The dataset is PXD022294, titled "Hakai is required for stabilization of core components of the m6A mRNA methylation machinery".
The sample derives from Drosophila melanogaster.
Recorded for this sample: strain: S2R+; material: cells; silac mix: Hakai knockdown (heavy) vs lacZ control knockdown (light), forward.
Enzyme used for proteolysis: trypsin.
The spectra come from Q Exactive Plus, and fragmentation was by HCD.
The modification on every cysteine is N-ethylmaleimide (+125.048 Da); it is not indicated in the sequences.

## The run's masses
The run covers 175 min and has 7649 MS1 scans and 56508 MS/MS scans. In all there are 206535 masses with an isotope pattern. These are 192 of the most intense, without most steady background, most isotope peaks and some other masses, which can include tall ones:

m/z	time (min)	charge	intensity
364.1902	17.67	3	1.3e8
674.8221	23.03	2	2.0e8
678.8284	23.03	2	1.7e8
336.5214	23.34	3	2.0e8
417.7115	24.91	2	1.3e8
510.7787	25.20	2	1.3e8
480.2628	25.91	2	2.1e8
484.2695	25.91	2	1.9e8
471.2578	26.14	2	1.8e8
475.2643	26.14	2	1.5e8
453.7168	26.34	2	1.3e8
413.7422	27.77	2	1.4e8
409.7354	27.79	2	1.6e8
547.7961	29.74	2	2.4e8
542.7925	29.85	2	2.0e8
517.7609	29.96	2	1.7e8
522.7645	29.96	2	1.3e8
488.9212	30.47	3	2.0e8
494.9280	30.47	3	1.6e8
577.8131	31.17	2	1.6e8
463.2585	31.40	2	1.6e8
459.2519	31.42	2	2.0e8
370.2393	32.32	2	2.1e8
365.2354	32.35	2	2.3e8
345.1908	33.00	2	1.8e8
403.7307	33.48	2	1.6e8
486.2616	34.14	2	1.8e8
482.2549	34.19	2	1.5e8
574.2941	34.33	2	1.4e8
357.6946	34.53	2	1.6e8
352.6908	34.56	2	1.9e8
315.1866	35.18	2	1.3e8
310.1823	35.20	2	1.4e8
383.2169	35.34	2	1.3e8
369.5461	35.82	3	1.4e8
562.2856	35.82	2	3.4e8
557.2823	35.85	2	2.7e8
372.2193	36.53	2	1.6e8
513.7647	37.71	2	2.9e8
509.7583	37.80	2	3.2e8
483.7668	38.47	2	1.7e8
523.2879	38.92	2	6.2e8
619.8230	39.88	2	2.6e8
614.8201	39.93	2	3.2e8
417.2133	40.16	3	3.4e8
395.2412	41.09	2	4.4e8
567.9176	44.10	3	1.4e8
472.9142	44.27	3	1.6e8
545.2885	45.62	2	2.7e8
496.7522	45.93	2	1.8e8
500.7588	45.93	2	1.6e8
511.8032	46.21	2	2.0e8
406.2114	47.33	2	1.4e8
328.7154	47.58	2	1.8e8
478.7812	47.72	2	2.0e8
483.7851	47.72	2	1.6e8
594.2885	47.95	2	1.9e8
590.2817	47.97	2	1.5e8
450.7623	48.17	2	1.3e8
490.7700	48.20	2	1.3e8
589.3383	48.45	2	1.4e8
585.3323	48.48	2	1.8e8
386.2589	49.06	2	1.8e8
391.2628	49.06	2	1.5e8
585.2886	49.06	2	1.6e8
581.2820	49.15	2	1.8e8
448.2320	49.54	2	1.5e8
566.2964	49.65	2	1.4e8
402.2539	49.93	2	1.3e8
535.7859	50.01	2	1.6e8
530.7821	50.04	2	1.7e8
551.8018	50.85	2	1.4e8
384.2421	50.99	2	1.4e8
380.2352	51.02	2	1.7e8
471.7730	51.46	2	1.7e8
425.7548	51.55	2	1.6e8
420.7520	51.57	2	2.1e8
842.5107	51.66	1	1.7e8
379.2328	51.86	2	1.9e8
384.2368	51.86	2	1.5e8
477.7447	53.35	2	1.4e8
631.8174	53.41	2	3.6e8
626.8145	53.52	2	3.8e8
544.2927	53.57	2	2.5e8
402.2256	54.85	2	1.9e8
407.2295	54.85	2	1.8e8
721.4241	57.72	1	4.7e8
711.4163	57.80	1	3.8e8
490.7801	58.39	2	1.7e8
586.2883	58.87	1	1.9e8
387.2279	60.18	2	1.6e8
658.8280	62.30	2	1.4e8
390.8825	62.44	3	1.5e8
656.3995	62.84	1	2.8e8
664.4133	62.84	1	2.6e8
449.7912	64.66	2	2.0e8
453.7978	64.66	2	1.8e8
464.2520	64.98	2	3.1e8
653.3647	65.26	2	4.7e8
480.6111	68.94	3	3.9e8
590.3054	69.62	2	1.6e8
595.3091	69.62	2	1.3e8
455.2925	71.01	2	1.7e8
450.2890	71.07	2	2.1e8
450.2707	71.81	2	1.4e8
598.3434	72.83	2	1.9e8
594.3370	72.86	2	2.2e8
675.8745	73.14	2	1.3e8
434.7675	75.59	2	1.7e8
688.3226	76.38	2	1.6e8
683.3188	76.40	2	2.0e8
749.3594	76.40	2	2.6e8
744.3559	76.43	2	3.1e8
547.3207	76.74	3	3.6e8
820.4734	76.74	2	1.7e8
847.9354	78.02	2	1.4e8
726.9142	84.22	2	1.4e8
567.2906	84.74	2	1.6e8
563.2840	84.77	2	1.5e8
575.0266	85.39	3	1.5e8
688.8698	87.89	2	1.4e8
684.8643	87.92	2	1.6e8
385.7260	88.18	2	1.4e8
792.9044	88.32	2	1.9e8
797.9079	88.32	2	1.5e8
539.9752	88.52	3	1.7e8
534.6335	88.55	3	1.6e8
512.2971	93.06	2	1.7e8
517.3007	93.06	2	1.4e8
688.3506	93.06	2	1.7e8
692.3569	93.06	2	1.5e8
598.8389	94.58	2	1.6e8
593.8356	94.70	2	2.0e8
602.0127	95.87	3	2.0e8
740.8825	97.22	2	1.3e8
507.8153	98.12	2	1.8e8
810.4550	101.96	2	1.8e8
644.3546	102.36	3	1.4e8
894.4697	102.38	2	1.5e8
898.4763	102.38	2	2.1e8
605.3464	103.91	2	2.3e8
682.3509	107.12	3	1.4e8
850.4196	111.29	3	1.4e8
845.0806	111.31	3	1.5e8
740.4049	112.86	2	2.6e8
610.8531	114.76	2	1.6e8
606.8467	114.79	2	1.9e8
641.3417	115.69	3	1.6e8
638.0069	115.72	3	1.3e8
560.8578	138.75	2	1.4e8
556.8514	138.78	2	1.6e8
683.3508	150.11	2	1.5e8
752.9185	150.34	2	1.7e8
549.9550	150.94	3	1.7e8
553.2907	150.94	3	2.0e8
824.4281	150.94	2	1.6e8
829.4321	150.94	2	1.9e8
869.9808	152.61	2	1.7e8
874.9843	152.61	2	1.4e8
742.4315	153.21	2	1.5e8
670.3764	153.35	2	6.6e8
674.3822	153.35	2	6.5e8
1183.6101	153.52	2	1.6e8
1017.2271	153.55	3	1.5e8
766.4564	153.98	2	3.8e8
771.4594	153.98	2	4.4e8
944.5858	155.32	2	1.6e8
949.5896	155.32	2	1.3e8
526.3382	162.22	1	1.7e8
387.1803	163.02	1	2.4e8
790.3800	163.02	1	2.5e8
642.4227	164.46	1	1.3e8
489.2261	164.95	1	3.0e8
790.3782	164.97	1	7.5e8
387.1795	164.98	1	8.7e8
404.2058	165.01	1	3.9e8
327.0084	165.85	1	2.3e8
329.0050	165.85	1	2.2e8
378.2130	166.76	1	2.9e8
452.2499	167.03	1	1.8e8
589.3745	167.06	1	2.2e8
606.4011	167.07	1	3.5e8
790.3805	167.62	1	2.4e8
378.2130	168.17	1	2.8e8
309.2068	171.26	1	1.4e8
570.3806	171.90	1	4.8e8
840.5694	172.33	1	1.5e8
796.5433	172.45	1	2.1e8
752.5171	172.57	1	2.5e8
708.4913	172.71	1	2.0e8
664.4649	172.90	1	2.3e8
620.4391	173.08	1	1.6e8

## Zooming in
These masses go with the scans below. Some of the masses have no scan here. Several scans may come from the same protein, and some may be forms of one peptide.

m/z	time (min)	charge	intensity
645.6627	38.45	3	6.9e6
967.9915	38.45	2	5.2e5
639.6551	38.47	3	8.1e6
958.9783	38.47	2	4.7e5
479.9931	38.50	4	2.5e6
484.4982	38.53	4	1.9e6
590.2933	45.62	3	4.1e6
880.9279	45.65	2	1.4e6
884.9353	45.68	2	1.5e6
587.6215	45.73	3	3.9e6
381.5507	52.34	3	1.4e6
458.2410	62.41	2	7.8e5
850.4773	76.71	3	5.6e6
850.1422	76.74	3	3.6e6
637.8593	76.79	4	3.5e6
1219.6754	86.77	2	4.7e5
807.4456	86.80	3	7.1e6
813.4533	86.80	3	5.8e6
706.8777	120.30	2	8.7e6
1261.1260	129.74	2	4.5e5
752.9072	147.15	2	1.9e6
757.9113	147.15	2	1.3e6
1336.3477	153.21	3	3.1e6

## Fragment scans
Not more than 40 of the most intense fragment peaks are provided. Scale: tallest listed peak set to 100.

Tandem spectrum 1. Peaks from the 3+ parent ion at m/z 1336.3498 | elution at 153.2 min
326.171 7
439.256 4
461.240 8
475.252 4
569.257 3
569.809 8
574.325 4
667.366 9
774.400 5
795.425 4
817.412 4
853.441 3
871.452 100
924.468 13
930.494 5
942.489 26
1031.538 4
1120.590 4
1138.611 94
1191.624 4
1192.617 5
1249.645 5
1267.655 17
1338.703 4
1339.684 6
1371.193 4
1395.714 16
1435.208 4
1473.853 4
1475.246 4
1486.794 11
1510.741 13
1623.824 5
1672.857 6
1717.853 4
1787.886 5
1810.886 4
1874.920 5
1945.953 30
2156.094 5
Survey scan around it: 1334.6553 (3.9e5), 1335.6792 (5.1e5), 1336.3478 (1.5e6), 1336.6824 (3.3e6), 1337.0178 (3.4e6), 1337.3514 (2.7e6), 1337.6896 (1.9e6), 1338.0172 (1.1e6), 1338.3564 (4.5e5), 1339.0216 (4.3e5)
Fragment annotation:
475.25 → y5+
774.40 → y8+
871.45 → y9+
942.49 → y10+
1138.61 → y12+
569.81 → y12++
1267.66 → y13+
1338.70 → y14+
1395.71 → y15+
1510.74 → y16+
1623.82 → y17+
1031.54 → y21++
461.24 → b4+
574.33 → b5+
817.41 → b7+
930.49 → b8+
1486.79 → b13+
1672.86 → b15+
1787.89 → b16+
1874.92 → b17+
1945.95 → b18+
2156.09 → b20+
1435.21 → b27++
853.44 → y9-H2O+
1249.65 → y13-H2O+
326.17 → internal PID
439.26 → internal PIDL
569.26 → internal PPTTGD
667.37 → internal PIDLLD
Proposed sequence: FIEAIDQIESALRGEDSAPIDLLDGAEPVAPPTTGDGVK - secure
Source protein: JIL-1 anchoring and stabilizing protein, isoform A (Jasper, Q9VAA9)

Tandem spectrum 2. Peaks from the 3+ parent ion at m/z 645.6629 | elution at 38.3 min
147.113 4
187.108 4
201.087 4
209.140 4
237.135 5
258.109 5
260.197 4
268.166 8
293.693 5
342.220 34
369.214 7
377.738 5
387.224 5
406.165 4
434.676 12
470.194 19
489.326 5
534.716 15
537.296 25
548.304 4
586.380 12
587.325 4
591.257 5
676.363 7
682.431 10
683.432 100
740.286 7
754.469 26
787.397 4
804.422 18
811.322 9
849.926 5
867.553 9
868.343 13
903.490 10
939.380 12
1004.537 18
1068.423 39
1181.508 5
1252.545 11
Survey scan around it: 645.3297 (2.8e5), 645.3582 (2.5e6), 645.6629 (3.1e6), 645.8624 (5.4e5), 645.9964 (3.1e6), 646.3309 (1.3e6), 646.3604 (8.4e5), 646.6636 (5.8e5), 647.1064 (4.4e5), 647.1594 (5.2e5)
Fragment annotation:
489.33 → y4+
586.38 → y5+
293.69 → y5++
683.43 → y6+
342.22 → y6++
754.47 → y7+
377.74 → y7++
867.55 → y8+
849.93 → y17++
237.14 → b2+
740.29 → b7+
811.32 → b8+
406.17 → b8++
868.34 → b9+
434.68 → b9++
939.38 → b10+
470.19 → b10++
1068.42 → b11+
534.72 → b11++
1181.51 → b12+
591.26 → b12++
1252.55 → b13+
209.14 → a2+
201.09 → internal EA
258.11 → internal EAG
Proposed sequence: HVDGDSEAGAELAPPPAK[+8.0142]R[+10.0083] - secure
Source protein: JIL-1 anchoring and stabilizing protein, isoform A (Jasper, Q9VAA9)

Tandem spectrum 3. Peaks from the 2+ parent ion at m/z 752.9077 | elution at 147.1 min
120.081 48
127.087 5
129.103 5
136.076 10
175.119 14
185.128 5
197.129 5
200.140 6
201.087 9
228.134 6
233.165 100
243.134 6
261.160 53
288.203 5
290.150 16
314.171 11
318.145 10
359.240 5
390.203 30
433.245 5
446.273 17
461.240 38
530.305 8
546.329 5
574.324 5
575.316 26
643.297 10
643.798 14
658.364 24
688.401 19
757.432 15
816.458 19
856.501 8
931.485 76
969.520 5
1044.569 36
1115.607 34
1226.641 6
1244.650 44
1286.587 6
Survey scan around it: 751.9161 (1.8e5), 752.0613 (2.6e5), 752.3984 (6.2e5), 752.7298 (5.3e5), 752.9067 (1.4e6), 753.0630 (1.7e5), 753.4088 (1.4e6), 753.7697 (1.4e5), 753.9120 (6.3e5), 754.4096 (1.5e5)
Fragment annotation:
175.12 → y1+
288.20 → y2+
359.24 → y3+
446.27 → y4+
575.32 → y5+
688.40 → y6+
816.46 → y7+
931.49 → y8+
1044.57 → y9+
1115.61 → y10+
1244.65 → y11+
261.16 → b2+
390.20 → b3+
461.24 → b4+
574.32 → b5+
1226.64 → y11-H2O+
233.17 → a2+
433.25 → a4+
546.33 → a5+
185.13 → internal AI
201.09 → internal EA
243.13 → internal IE
314.17 → internal IEA
120.08 → immonium F
Proposed sequence: FIEAIDQIESALR - secure
Source protein: JIL-1 anchoring and stabilizing protein, isoform A (Jasper, Q9VAA9)

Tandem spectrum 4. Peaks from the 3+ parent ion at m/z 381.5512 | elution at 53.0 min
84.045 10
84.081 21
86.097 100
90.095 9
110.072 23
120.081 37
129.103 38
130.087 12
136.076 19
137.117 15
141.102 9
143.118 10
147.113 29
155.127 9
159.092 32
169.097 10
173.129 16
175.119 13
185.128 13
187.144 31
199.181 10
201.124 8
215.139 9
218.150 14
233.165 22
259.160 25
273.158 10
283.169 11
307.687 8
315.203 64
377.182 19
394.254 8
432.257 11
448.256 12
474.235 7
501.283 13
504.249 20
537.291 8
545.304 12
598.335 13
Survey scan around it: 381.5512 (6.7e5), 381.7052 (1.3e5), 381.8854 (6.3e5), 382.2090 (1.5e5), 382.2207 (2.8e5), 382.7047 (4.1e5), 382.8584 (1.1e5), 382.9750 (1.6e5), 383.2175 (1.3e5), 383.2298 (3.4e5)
Fragment annotation:
147.11 → y1+
218.15 → y2+
315.20 → y3+
501.28 → y4+
598.34 → y5+
448.26 → b4+
545.30 → b5+
273.16 → b5++
129.10 → y1-H2O+
130.09 → y1-NH3+
201.12 → y2-NH3+
84.08 → immonium K-NH3
136.08 → immonium Y
159.09 → immonium W
Proposed sequence: VKGYPPWPAK - secure
Source protein: JIL-1 anchoring and stabilizing protein, isoform A (Jasper, Q9VAA9)

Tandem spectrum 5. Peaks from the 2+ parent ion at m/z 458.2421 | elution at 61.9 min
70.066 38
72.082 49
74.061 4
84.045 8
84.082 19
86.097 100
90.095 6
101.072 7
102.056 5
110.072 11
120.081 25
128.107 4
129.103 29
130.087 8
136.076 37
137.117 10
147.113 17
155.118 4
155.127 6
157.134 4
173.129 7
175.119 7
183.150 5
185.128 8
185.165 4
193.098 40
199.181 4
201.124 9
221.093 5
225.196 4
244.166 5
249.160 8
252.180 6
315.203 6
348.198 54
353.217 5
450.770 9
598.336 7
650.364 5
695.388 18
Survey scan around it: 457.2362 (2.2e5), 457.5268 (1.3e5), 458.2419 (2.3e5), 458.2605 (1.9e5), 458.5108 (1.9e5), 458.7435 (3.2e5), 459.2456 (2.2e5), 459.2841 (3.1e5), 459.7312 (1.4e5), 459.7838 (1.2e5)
Relative to scan 4, this peptide measures about 227.16 Da lighter. Recurring here: scan 4's y1+, y3+ and y5+. Moved by the same mass: that scan's b4+ to 221.09 (b2+ here).
Fragment annotation:
147.11 → y1+
315.20 → y3+
598.34 → y5+
695.39 → y6+
348.20 → y6++
221.09 → b2+
129.10 → y1-H2O+
130.09 → y1-NH3+
201.12 → y2-NH3+
193.10 → a2+
70.07 → immonium P
84.08 → immonium K-NH3
136.08 → immonium Y
Proposed sequence: GYPPWPAK - favoured
Source protein: JIL-1 anchoring and stabilizing protein, isoform A (Jasper, Q9VAA9), if the peptide is right

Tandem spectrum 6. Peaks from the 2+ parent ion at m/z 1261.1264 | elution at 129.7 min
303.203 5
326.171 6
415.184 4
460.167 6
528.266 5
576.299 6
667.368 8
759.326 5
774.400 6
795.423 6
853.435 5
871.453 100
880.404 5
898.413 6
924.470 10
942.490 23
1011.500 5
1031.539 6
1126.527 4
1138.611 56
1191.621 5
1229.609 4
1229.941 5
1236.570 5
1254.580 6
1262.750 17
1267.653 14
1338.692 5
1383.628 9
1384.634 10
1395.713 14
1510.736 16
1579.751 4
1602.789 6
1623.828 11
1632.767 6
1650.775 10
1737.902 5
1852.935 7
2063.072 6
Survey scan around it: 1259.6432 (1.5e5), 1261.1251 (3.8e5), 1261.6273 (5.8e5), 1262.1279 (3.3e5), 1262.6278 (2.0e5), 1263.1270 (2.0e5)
Against scan 1, the neutral mass is about 1485.79 Da lighter. Recurring here: scan 1's y10+, y12+, y13+, y14+, y15+, y16+, y17+ and y21++. Moved by the same mass: scan 1's b18+ to 460.17 (b5+ here).
Fragment annotation:
303.20 → y3+
576.30 → y6+
774.40 → y8+
871.45 → y9+
942.49 → y10+
1138.61 → y12+
1267.65 → y13+
1338.69 → y14+
1395.71 → y15+
1510.74 → y16+
1623.83 → y17+
1031.54 → y21++
460.17 → b5+
898.41 → b9+
1011.50 → b10+
1126.53 → b11+
1254.58 → b13+
1383.63 → b14+
1579.75 → b16+
1650.78 → b17+
853.44 → y9-H2O+
880.40 → b9-H2O+
1236.57 → b13-H2O+
1632.77 → b17-H2O+
326.17 → internal PID
667.37 → internal PIDLLD
1384.63 → b14+ iso1
Proposed sequence: GEDSAPIDLLDGAEPVAPPTTGDGVK - probable
Source protein: JIL-1 anchoring and stabilizing protein, isoform A (Jasper, Q9VAA9)

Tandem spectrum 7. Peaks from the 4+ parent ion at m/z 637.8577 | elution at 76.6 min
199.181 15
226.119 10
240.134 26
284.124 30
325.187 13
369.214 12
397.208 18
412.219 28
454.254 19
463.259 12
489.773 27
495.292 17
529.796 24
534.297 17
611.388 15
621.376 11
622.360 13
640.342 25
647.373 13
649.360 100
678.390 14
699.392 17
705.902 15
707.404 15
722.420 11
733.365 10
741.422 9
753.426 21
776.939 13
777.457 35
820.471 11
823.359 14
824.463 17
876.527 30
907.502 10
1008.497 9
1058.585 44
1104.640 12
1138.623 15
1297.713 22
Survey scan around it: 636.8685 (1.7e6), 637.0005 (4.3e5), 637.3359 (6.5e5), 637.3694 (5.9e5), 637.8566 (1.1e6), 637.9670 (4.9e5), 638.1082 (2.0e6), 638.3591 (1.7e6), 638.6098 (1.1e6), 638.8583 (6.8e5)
Fragment annotation:
647.37 → y6+
1058.59 → y11+
529.80 → y11++
1297.71 → y14+
649.36 → y14++
705.90 → y15++
741.42 → y16++
776.94 → y17++
640.34 → b6+
753.43 → b7+
824.46 → b8+
463.26 → b9++
534.30 → b11++
1138.62 → b12+
907.50 → b9-H2O+
454.25 → b9-H2O++
489.77 → b10-H2O++
240.13 → internal PAA
412.22 → internal PAAAT
Proposed sequence: RVPTEGLATAAAIPAAPAAATPTSSKK - probable
Source protein: JIL-1 anchoring and stabilizing protein, isoform A (Jasper, Q9VAA9)

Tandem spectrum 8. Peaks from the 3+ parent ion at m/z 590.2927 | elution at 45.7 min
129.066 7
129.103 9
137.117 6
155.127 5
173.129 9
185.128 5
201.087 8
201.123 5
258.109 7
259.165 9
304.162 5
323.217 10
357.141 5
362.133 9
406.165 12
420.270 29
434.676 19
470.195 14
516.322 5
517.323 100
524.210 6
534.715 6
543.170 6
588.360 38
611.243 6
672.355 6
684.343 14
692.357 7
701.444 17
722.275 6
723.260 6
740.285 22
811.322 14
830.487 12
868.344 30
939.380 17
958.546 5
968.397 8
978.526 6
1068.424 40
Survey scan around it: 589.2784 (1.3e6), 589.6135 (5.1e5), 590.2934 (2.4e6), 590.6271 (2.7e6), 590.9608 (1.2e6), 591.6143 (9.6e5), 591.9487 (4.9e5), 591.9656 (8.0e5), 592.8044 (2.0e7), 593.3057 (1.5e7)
Against scan 2, this peptide measures about 166.11 Da lighter. Recurring here: that scan's b8+, b8++, b9+, b9++, b10+, b10++, b11+ and b11++. Shifted by that mass, divided by the ion's charge: scan 2's y4+ to 323.22 (y3+ here), y5+ to 420.27 (y4+ here), y6+ to 517.32 (y5+ here), y6++ to 259.17 (y5++ here), y7+ to 588.36 (y6+ here).
Fragment annotation:
155.13 → y1+
323.22 → y3+
420.27 → y4+
517.32 → y5+
259.17 → y5++
588.36 → y6+
701.44 → y7+
830.49 → y8+
958.55 → y10+
524.21 → b5+
611.24 → b6+
740.29 → b7+
811.32 → b8+
406.17 → b8++
868.34 → b9+
434.68 → b9++
939.38 → b10+
470.20 → b10++
1068.42 → b11+
534.72 → b11++
137.12 → y1-H2O+
722.28 → b7-H2O+
129.07 → internal AG
185.13 → internal LA
201.09 → internal EA
258.11 → internal EAG
Proposed sequence: HVDGDSEAGAELAPPPAK[+8.0142] - secure
Source protein: JIL-1 anchoring and stabilizing protein, isoform A (Jasper, Q9VAA9)

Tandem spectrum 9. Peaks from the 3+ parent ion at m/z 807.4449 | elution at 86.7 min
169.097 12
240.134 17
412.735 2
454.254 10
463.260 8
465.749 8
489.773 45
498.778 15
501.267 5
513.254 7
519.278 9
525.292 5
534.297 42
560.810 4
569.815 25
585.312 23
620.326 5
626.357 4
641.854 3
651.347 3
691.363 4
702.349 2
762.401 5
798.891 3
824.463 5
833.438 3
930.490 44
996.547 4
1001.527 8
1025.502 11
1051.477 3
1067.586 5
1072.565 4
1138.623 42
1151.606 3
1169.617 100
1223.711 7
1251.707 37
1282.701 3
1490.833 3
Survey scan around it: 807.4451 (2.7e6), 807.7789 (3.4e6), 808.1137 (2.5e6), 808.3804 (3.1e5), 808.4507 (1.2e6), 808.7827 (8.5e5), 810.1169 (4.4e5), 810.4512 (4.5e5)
Relative to scan 7, the neutral mass is about 128.09 Da lighter. The peaks in common include that scan's b8+, b9++, b11++ and b12+. Shifted by that mass, divided by the ion's charge: scan 7's y6+ to 519.28 (y5+ here), y11+ to 930.49 (y10+ here), y11++ to 465.75 (y10++ here), y14+ to 1169.62 (y13+ here), y14++ to 585.31 (y13++ here).
Fragment annotation:
519.28 → y5+
620.33 → y6+
691.36 → y7+
762.40 → y8+
833.44 → y9+
930.49 → y10+
465.75 → y10++
1001.53 → y11+
501.27 → y11++
1072.57 → y12+
1169.62 → y13+
585.31 → y13++
1282.70 → y14+
641.85 → y14++
824.46 → b8+
412.74 → b8++
463.26 → b9++
996.55 → b10+
498.78 → b10++
1067.59 → b11+
534.30 → b11++
1138.62 → b12+
569.82 → b12++
1251.71 → b13+
626.36 → b13++
1490.83 → b16+
1151.61 → y13-H2O+
454.25 → b9-H2O++
489.77 → b10-H2O++
525.29 → b11-H2O++
560.81 → b12-H2O++
1223.71 → a13+
169.10 → internal PA
240.13 → internal PAA
Proposed sequence: RVPTEGLATAAAIPAAPAAATPTSSK - secure
Source protein: JIL-1 anchoring and stabilizing protein, isoform A (Jasper, Q9VAA9)

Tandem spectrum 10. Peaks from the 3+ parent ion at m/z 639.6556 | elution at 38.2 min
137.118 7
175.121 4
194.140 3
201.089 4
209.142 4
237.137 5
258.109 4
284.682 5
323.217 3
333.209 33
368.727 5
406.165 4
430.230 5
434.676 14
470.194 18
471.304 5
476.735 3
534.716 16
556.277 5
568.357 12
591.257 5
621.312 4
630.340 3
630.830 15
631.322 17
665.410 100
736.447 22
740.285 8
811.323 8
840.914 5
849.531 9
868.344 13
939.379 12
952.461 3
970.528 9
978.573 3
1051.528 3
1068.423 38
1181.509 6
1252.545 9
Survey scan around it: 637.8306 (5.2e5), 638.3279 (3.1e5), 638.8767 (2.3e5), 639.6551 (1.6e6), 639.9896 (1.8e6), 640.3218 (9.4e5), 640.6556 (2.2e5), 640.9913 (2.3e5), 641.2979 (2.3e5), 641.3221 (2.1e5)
Relative to scan 2, the neutral mass is about 18.02 Da lighter. The peaks in common include that scan's b9++, b10+, b10++, b11+, b11++, b12+, b12++ and b13+. Shifted by that mass, divided by the ion's charge: scan 2's y4+ to 471.30, y5+ to 568.36, y5++ to 284.68, y6+ to 665.41, y6++ to 333.21.
Fragment annotation:
175.12 → y1+
471.30 → y4+
568.36 → y5+
284.68 → y5++
665.41 → y6+
333.21 → y6++
736.45 → y7+
368.73 → y7++
849.53 → y8+
978.57 → y9+
840.91 → y17++
237.14 → b2+
740.29 → b7+
811.32 → b8+
406.17 → b8++
868.34 → b9+
434.68 → b9++
939.38 → b10+
470.19 → b10++
1068.42 → b11+
534.72 → b11++
1181.51 → b12+
591.26 → b12++
1252.55 → b13+
209.14 → a2+
201.09 → internal EA
258.11 → internal EAG
Proposed sequence: HVDGDSEAGAELAPPPAKR - secure
Source protein: JIL-1 anchoring and stabilizing protein, isoform A (Jasper, Q9VAA9)

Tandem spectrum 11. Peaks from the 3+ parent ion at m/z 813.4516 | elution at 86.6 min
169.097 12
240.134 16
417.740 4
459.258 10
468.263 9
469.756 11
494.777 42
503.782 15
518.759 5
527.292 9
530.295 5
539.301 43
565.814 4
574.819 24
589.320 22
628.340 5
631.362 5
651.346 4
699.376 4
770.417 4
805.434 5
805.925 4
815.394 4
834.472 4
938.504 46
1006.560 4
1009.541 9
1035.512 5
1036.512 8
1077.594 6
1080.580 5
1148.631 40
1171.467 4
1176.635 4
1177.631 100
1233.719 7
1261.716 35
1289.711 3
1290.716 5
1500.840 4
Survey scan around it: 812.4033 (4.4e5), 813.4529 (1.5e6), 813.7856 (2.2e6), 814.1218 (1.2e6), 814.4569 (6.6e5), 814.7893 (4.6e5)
Fragment annotation:
527.29 → y5+
628.34 → y6+
699.38 → y7+
770.42 → y8+
938.50 → y10+
469.76 → y10++
1009.54 → y11+
1080.58 → y12+
1177.63 → y13+
589.32 → y13++
1290.72 → y14+
834.47 → b8+
417.74 → b8++
468.26 → b9++
1006.56 → b10+
503.78 → b10++
1077.59 → b11+
539.30 → b11++
1148.63 → b12+
574.82 → b12++
1261.72 → b13+
631.36 → b13++
1500.84 → b16+
459.26 → b9-H2O++
494.78 → b10-H2O++
530.30 → b11-H2O++
565.81 → b12-H2O++
1233.72 → a13+
169.10 → internal PA
240.13 → internal PAA
Proposed sequence: R[+10.0083]VPTEGLATAAAIPAAPAAATPTSSK[+8.0142] - secure
Source protein: JIL-1 anchoring and stabilizing protein, isoform A (Jasper, Q9VAA9)

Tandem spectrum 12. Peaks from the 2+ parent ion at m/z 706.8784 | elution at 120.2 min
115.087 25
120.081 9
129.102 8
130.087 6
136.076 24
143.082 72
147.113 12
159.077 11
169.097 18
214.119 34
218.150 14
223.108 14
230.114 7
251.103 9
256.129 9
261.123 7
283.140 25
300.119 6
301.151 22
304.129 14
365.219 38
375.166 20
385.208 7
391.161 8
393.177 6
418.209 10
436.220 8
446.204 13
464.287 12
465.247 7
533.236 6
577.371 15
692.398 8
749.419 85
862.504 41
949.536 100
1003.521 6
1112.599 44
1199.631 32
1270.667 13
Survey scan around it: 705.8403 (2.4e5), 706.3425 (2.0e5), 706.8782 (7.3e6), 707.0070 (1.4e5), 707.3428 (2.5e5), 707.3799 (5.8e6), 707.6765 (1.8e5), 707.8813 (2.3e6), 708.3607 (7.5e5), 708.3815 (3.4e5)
Fragment annotation:
147.11 → y1+
218.15 → y2+
365.22 → y3+
464.29 → y4+
577.37 → y5+
692.40 → y6+
749.42 → y7+
862.50 → y8+
949.54 → y9+
1112.60 → y10+
1199.63 → y11+
1270.67 → y12+
143.08 → b2+
214.12 → b3+
301.15 → b4+
129.10 → y1-H2O+
130.09 → y1-NH3+
283.14 → b4-H2O+
446.20 → b5-H2O+
533.24 → b6-H2O+
115.09 → a2+
159.08 → internal AS
223.11 → internal SY-CO
230.11 → internal AAS
251.10 → internal SY
385.21 → internal GDLV
393.18 → internal AASY
120.08 → immonium F
136.08 → immonium Y
Proposed sequence: AAASYSIGDLVFAK - secure
Source protein: JIL-1 anchoring and stabilizing protein, isoform A (Jasper, Q9VAA9)

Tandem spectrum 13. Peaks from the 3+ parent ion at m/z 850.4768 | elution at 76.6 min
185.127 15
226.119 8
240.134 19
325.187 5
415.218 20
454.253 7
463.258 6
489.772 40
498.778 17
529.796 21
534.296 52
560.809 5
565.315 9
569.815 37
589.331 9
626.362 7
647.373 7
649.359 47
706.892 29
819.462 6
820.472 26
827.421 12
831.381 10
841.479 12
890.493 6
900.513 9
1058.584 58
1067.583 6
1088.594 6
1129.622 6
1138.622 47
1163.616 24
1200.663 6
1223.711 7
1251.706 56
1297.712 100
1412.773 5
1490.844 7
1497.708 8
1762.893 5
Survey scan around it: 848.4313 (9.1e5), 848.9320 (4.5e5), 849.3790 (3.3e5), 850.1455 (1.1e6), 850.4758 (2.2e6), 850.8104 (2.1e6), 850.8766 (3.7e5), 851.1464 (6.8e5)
Fragment annotation:
647.37 → y6+
819.46 → y8+
890.49 → y9+
1058.58 → y11+
529.80 → y11++
1129.62 → y12+
565.32 → y12++
1200.66 → y13+
1297.71 → y14+
649.36 → y14++
463.26 → b9++
498.78 → b10++
1067.58 → b11+
534.30 → b11++
1138.62 → b12+
569.82 → b12++
1251.71 → b13+
626.36 → b13++
1490.84 → b16+
454.25 → b9-H2O++
489.77 → b10-H2O++
560.81 → b12-H2O++
1223.71 → a13+
185.13 → internal LA
240.13 → internal PAA
820.47 → y8+ iso1
Proposed sequence: RVPTEGLATAAAIPAAPAAATPTSSKK via the M+1 peak - probable
Source protein: JIL-1 anchoring and stabilizing protein, isoform A (Jasper, Q9VAA9)

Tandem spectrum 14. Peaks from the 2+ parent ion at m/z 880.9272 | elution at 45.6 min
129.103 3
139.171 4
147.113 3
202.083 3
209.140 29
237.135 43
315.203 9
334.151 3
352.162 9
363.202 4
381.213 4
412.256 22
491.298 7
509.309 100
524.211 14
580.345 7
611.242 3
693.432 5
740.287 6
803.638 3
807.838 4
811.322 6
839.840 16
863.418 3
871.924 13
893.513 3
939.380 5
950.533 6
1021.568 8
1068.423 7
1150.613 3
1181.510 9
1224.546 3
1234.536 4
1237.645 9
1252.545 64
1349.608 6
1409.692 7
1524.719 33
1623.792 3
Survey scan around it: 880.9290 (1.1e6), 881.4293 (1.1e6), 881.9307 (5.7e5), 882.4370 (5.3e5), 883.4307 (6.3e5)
Relative to scan 8, the neutral mass is about 8.02 Da lighter. Shared peaks include scan 8's b5+, b6+, b7+, b8+, b10+ and b11+. Shifted by that mass: scan 8's y1+ to 147.11, y3+ to 315.20, y4+ to 412.26, y5+ to 509.31, y6+ to 580.35.
Fragment annotation:
147.11 → y1+
315.20 → y3+
412.26 → y4+
509.31 → y5+
580.35 → y6+
693.43 → y7+
893.51 → y9+
950.53 → y10+
1021.57 → y11+
1150.61 → y12+
1237.65 → y13+
1409.69 → y15+
1524.72 → y16+
1623.79 → y17+
237.14 → b2+
352.16 → b3+
524.21 → b5+
611.24 → b6+
740.29 → b7+
811.32 → b8+
939.38 → b10+
1068.42 → b11+
1181.51 → b12+
1252.55 → b13+
1349.61 → b14+
129.10 → y1-H2O+
334.15 → b3-H2O+
1234.54 → b13-H2O+
209.14 → a2+
1224.55 → a13+
871.92 → parent-H2O++
363.20 → internal APPP
Proposed sequence: HVDGDSEAGAELAPPPAK - secure
Source protein: JIL-1 anchoring and stabilizing protein, isoform A (Jasper, Q9VAA9)

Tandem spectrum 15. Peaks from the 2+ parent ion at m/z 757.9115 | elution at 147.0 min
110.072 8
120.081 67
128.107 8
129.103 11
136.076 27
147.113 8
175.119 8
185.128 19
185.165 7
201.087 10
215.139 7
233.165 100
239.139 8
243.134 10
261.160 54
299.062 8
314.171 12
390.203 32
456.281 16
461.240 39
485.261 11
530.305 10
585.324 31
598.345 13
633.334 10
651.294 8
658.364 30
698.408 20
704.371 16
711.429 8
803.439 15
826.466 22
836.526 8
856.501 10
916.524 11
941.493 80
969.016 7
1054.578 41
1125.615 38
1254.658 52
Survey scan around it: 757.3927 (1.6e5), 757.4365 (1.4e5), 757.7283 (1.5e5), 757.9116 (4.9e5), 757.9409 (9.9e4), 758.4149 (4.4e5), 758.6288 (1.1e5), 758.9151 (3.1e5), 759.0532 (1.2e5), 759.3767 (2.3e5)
Relative to scan 3, the neutral mass is about 10.01 Da heavier. The peaks in common include that scan's b2+, b3+ and b4+. Moved by the same mass: that scan's y1+ to 185.13, y4+ to 456.28, y5+ to 585.32, y6+ to 698.41, y7+ to 826.47.
Fragment annotation:
185.13 → y1+
456.28 → y4+
585.32 → y5+
698.41 → y6+
826.47 → y7+
941.49 → y8+
1054.58 → y9+
1125.62 → y10+
1254.66 → y11+
261.16 → b2+
390.20 → b3+
461.24 → b4+
233.17 → a2+
201.09 → internal EA
215.14 → internal IE-CO
243.13 → internal IE
314.17 → internal IEA
120.08 → immonium F
Proposed sequence: FIEAIDQIESALR[+10.0083] - secure
Source protein: JIL-1 anchoring and stabilizing protein, isoform A (Jasper, Q9VAA9)

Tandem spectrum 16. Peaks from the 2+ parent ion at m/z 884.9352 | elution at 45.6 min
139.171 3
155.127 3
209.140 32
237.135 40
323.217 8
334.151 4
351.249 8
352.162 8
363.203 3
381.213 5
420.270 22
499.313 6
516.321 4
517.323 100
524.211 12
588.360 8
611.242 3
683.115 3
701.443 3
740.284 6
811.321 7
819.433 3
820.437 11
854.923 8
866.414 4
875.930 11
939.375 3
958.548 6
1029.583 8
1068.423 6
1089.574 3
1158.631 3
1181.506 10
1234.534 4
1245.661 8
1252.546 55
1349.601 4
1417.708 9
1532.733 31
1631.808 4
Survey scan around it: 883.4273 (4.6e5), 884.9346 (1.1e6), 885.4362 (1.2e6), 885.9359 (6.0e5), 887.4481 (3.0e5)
The same neutral mass as scan 8, at another charge and at about the same time. Recurring here: scan 8's b11+, y1+, y3+, y4+, y5+, y6+, y7+ and y10+.
Fragment annotation:
155.13 → y1+
323.22 → y3+
420.27 → y4+
517.32 → y5+
588.36 → y6+
701.44 → y7+
958.55 → y10+
1029.58 → y11+
1158.63 → y12+
1245.66 → y13+
1417.71 → y15+
1532.73 → y16+
1631.81 → y17+
237.14 → b2+
352.16 → b3+
524.21 → b5+
611.24 → b6+
740.28 → b7+
811.32 → b8+
939.38 → b10+
1068.42 → b11+
1181.51 → b12+
1252.55 → b13+
1349.60 → b14+
334.15 → b3-H2O+
1234.53 → b13-H2O+
209.14 → a2+
875.93 → parent-H2O++
363.20 → internal APPP
Proposed sequence: HVDGDSEAGAELAPPPAK[+8.0142] - secure
Source protein: JIL-1 anchoring and stabilizing protein, isoform A (Jasper, Q9VAA9)

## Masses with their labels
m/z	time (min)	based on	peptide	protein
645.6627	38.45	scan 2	HVDGDSEAGAELAPPPAK[+8.0142]R[+10.0083]	Jasper
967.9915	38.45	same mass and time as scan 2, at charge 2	HVDGDSEAGAELAPPPAK[+8.0142]R[+10.0083]	Jasper
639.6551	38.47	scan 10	HVDGDSEAGAELAPPPAKR	Jasper
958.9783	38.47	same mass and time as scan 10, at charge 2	HVDGDSEAGAELAPPPAKR	Jasper
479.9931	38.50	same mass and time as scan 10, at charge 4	HVDGDSEAGAELAPPPAKR	Jasper
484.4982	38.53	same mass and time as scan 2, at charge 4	HVDGDSEAGAELAPPPAK[+8.0142]R[+10.0083]	Jasper
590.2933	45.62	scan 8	HVDGDSEAGAELAPPPAK[+8.0142]	Jasper
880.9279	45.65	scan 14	HVDGDSEAGAELAPPPAK	Jasper
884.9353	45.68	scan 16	HVDGDSEAGAELAPPPAK[+8.0142]	Jasper
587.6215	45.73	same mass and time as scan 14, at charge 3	HVDGDSEAGAELAPPPAK	Jasper
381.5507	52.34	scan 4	VKGYPPWPAK	Jasper
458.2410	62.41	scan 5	GYPPWPAK (uncertain)	Jasper, if the peptide is right
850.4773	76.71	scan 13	RVPTEGLATAAAIPAAPAAATPTSSKK via the M+1 peak	Jasper
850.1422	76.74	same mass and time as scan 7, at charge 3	RVPTEGLATAAAIPAAPAAATPTSSKK	Jasper
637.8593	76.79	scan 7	RVPTEGLATAAAIPAAPAAATPTSSKK	Jasper
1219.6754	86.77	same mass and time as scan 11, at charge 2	R[+10.0083]VPTEGLATAAAIPAAPAAATPTSSK[+8.0142]	Jasper
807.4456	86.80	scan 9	RVPTEGLATAAAIPAAPAAATPTSSK	Jasper
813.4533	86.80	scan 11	R[+10.0083]VPTEGLATAAAIPAAPAAATPTSSK[+8.0142]	Jasper
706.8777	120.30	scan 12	AAASYSIGDLVFAK	Jasper
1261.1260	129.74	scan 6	GEDSAPIDLLDGAEPVAPPTTGDGVK	Jasper
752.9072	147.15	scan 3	FIEAIDQIESALR	Jasper
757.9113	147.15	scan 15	FIEAIDQIESALR[+10.0083]	Jasper
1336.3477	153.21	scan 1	FIEAIDQIESALRGEDSAPIDLLDGAEPVAPPTTGDGVK	Jasper

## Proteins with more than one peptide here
- Scans 1, 2, 3, 4, 6, 7, 8, 9, 10, 11, 12, 13, 14, 15 and 16: 9 peptides of JIL-1 anchoring and stabilizing protein, isoform A (Jasper, Q9VAA9). These scans cover residues 6-29, 78-116 and 155-200 of its 475 residues. Scan 5 may belong here too.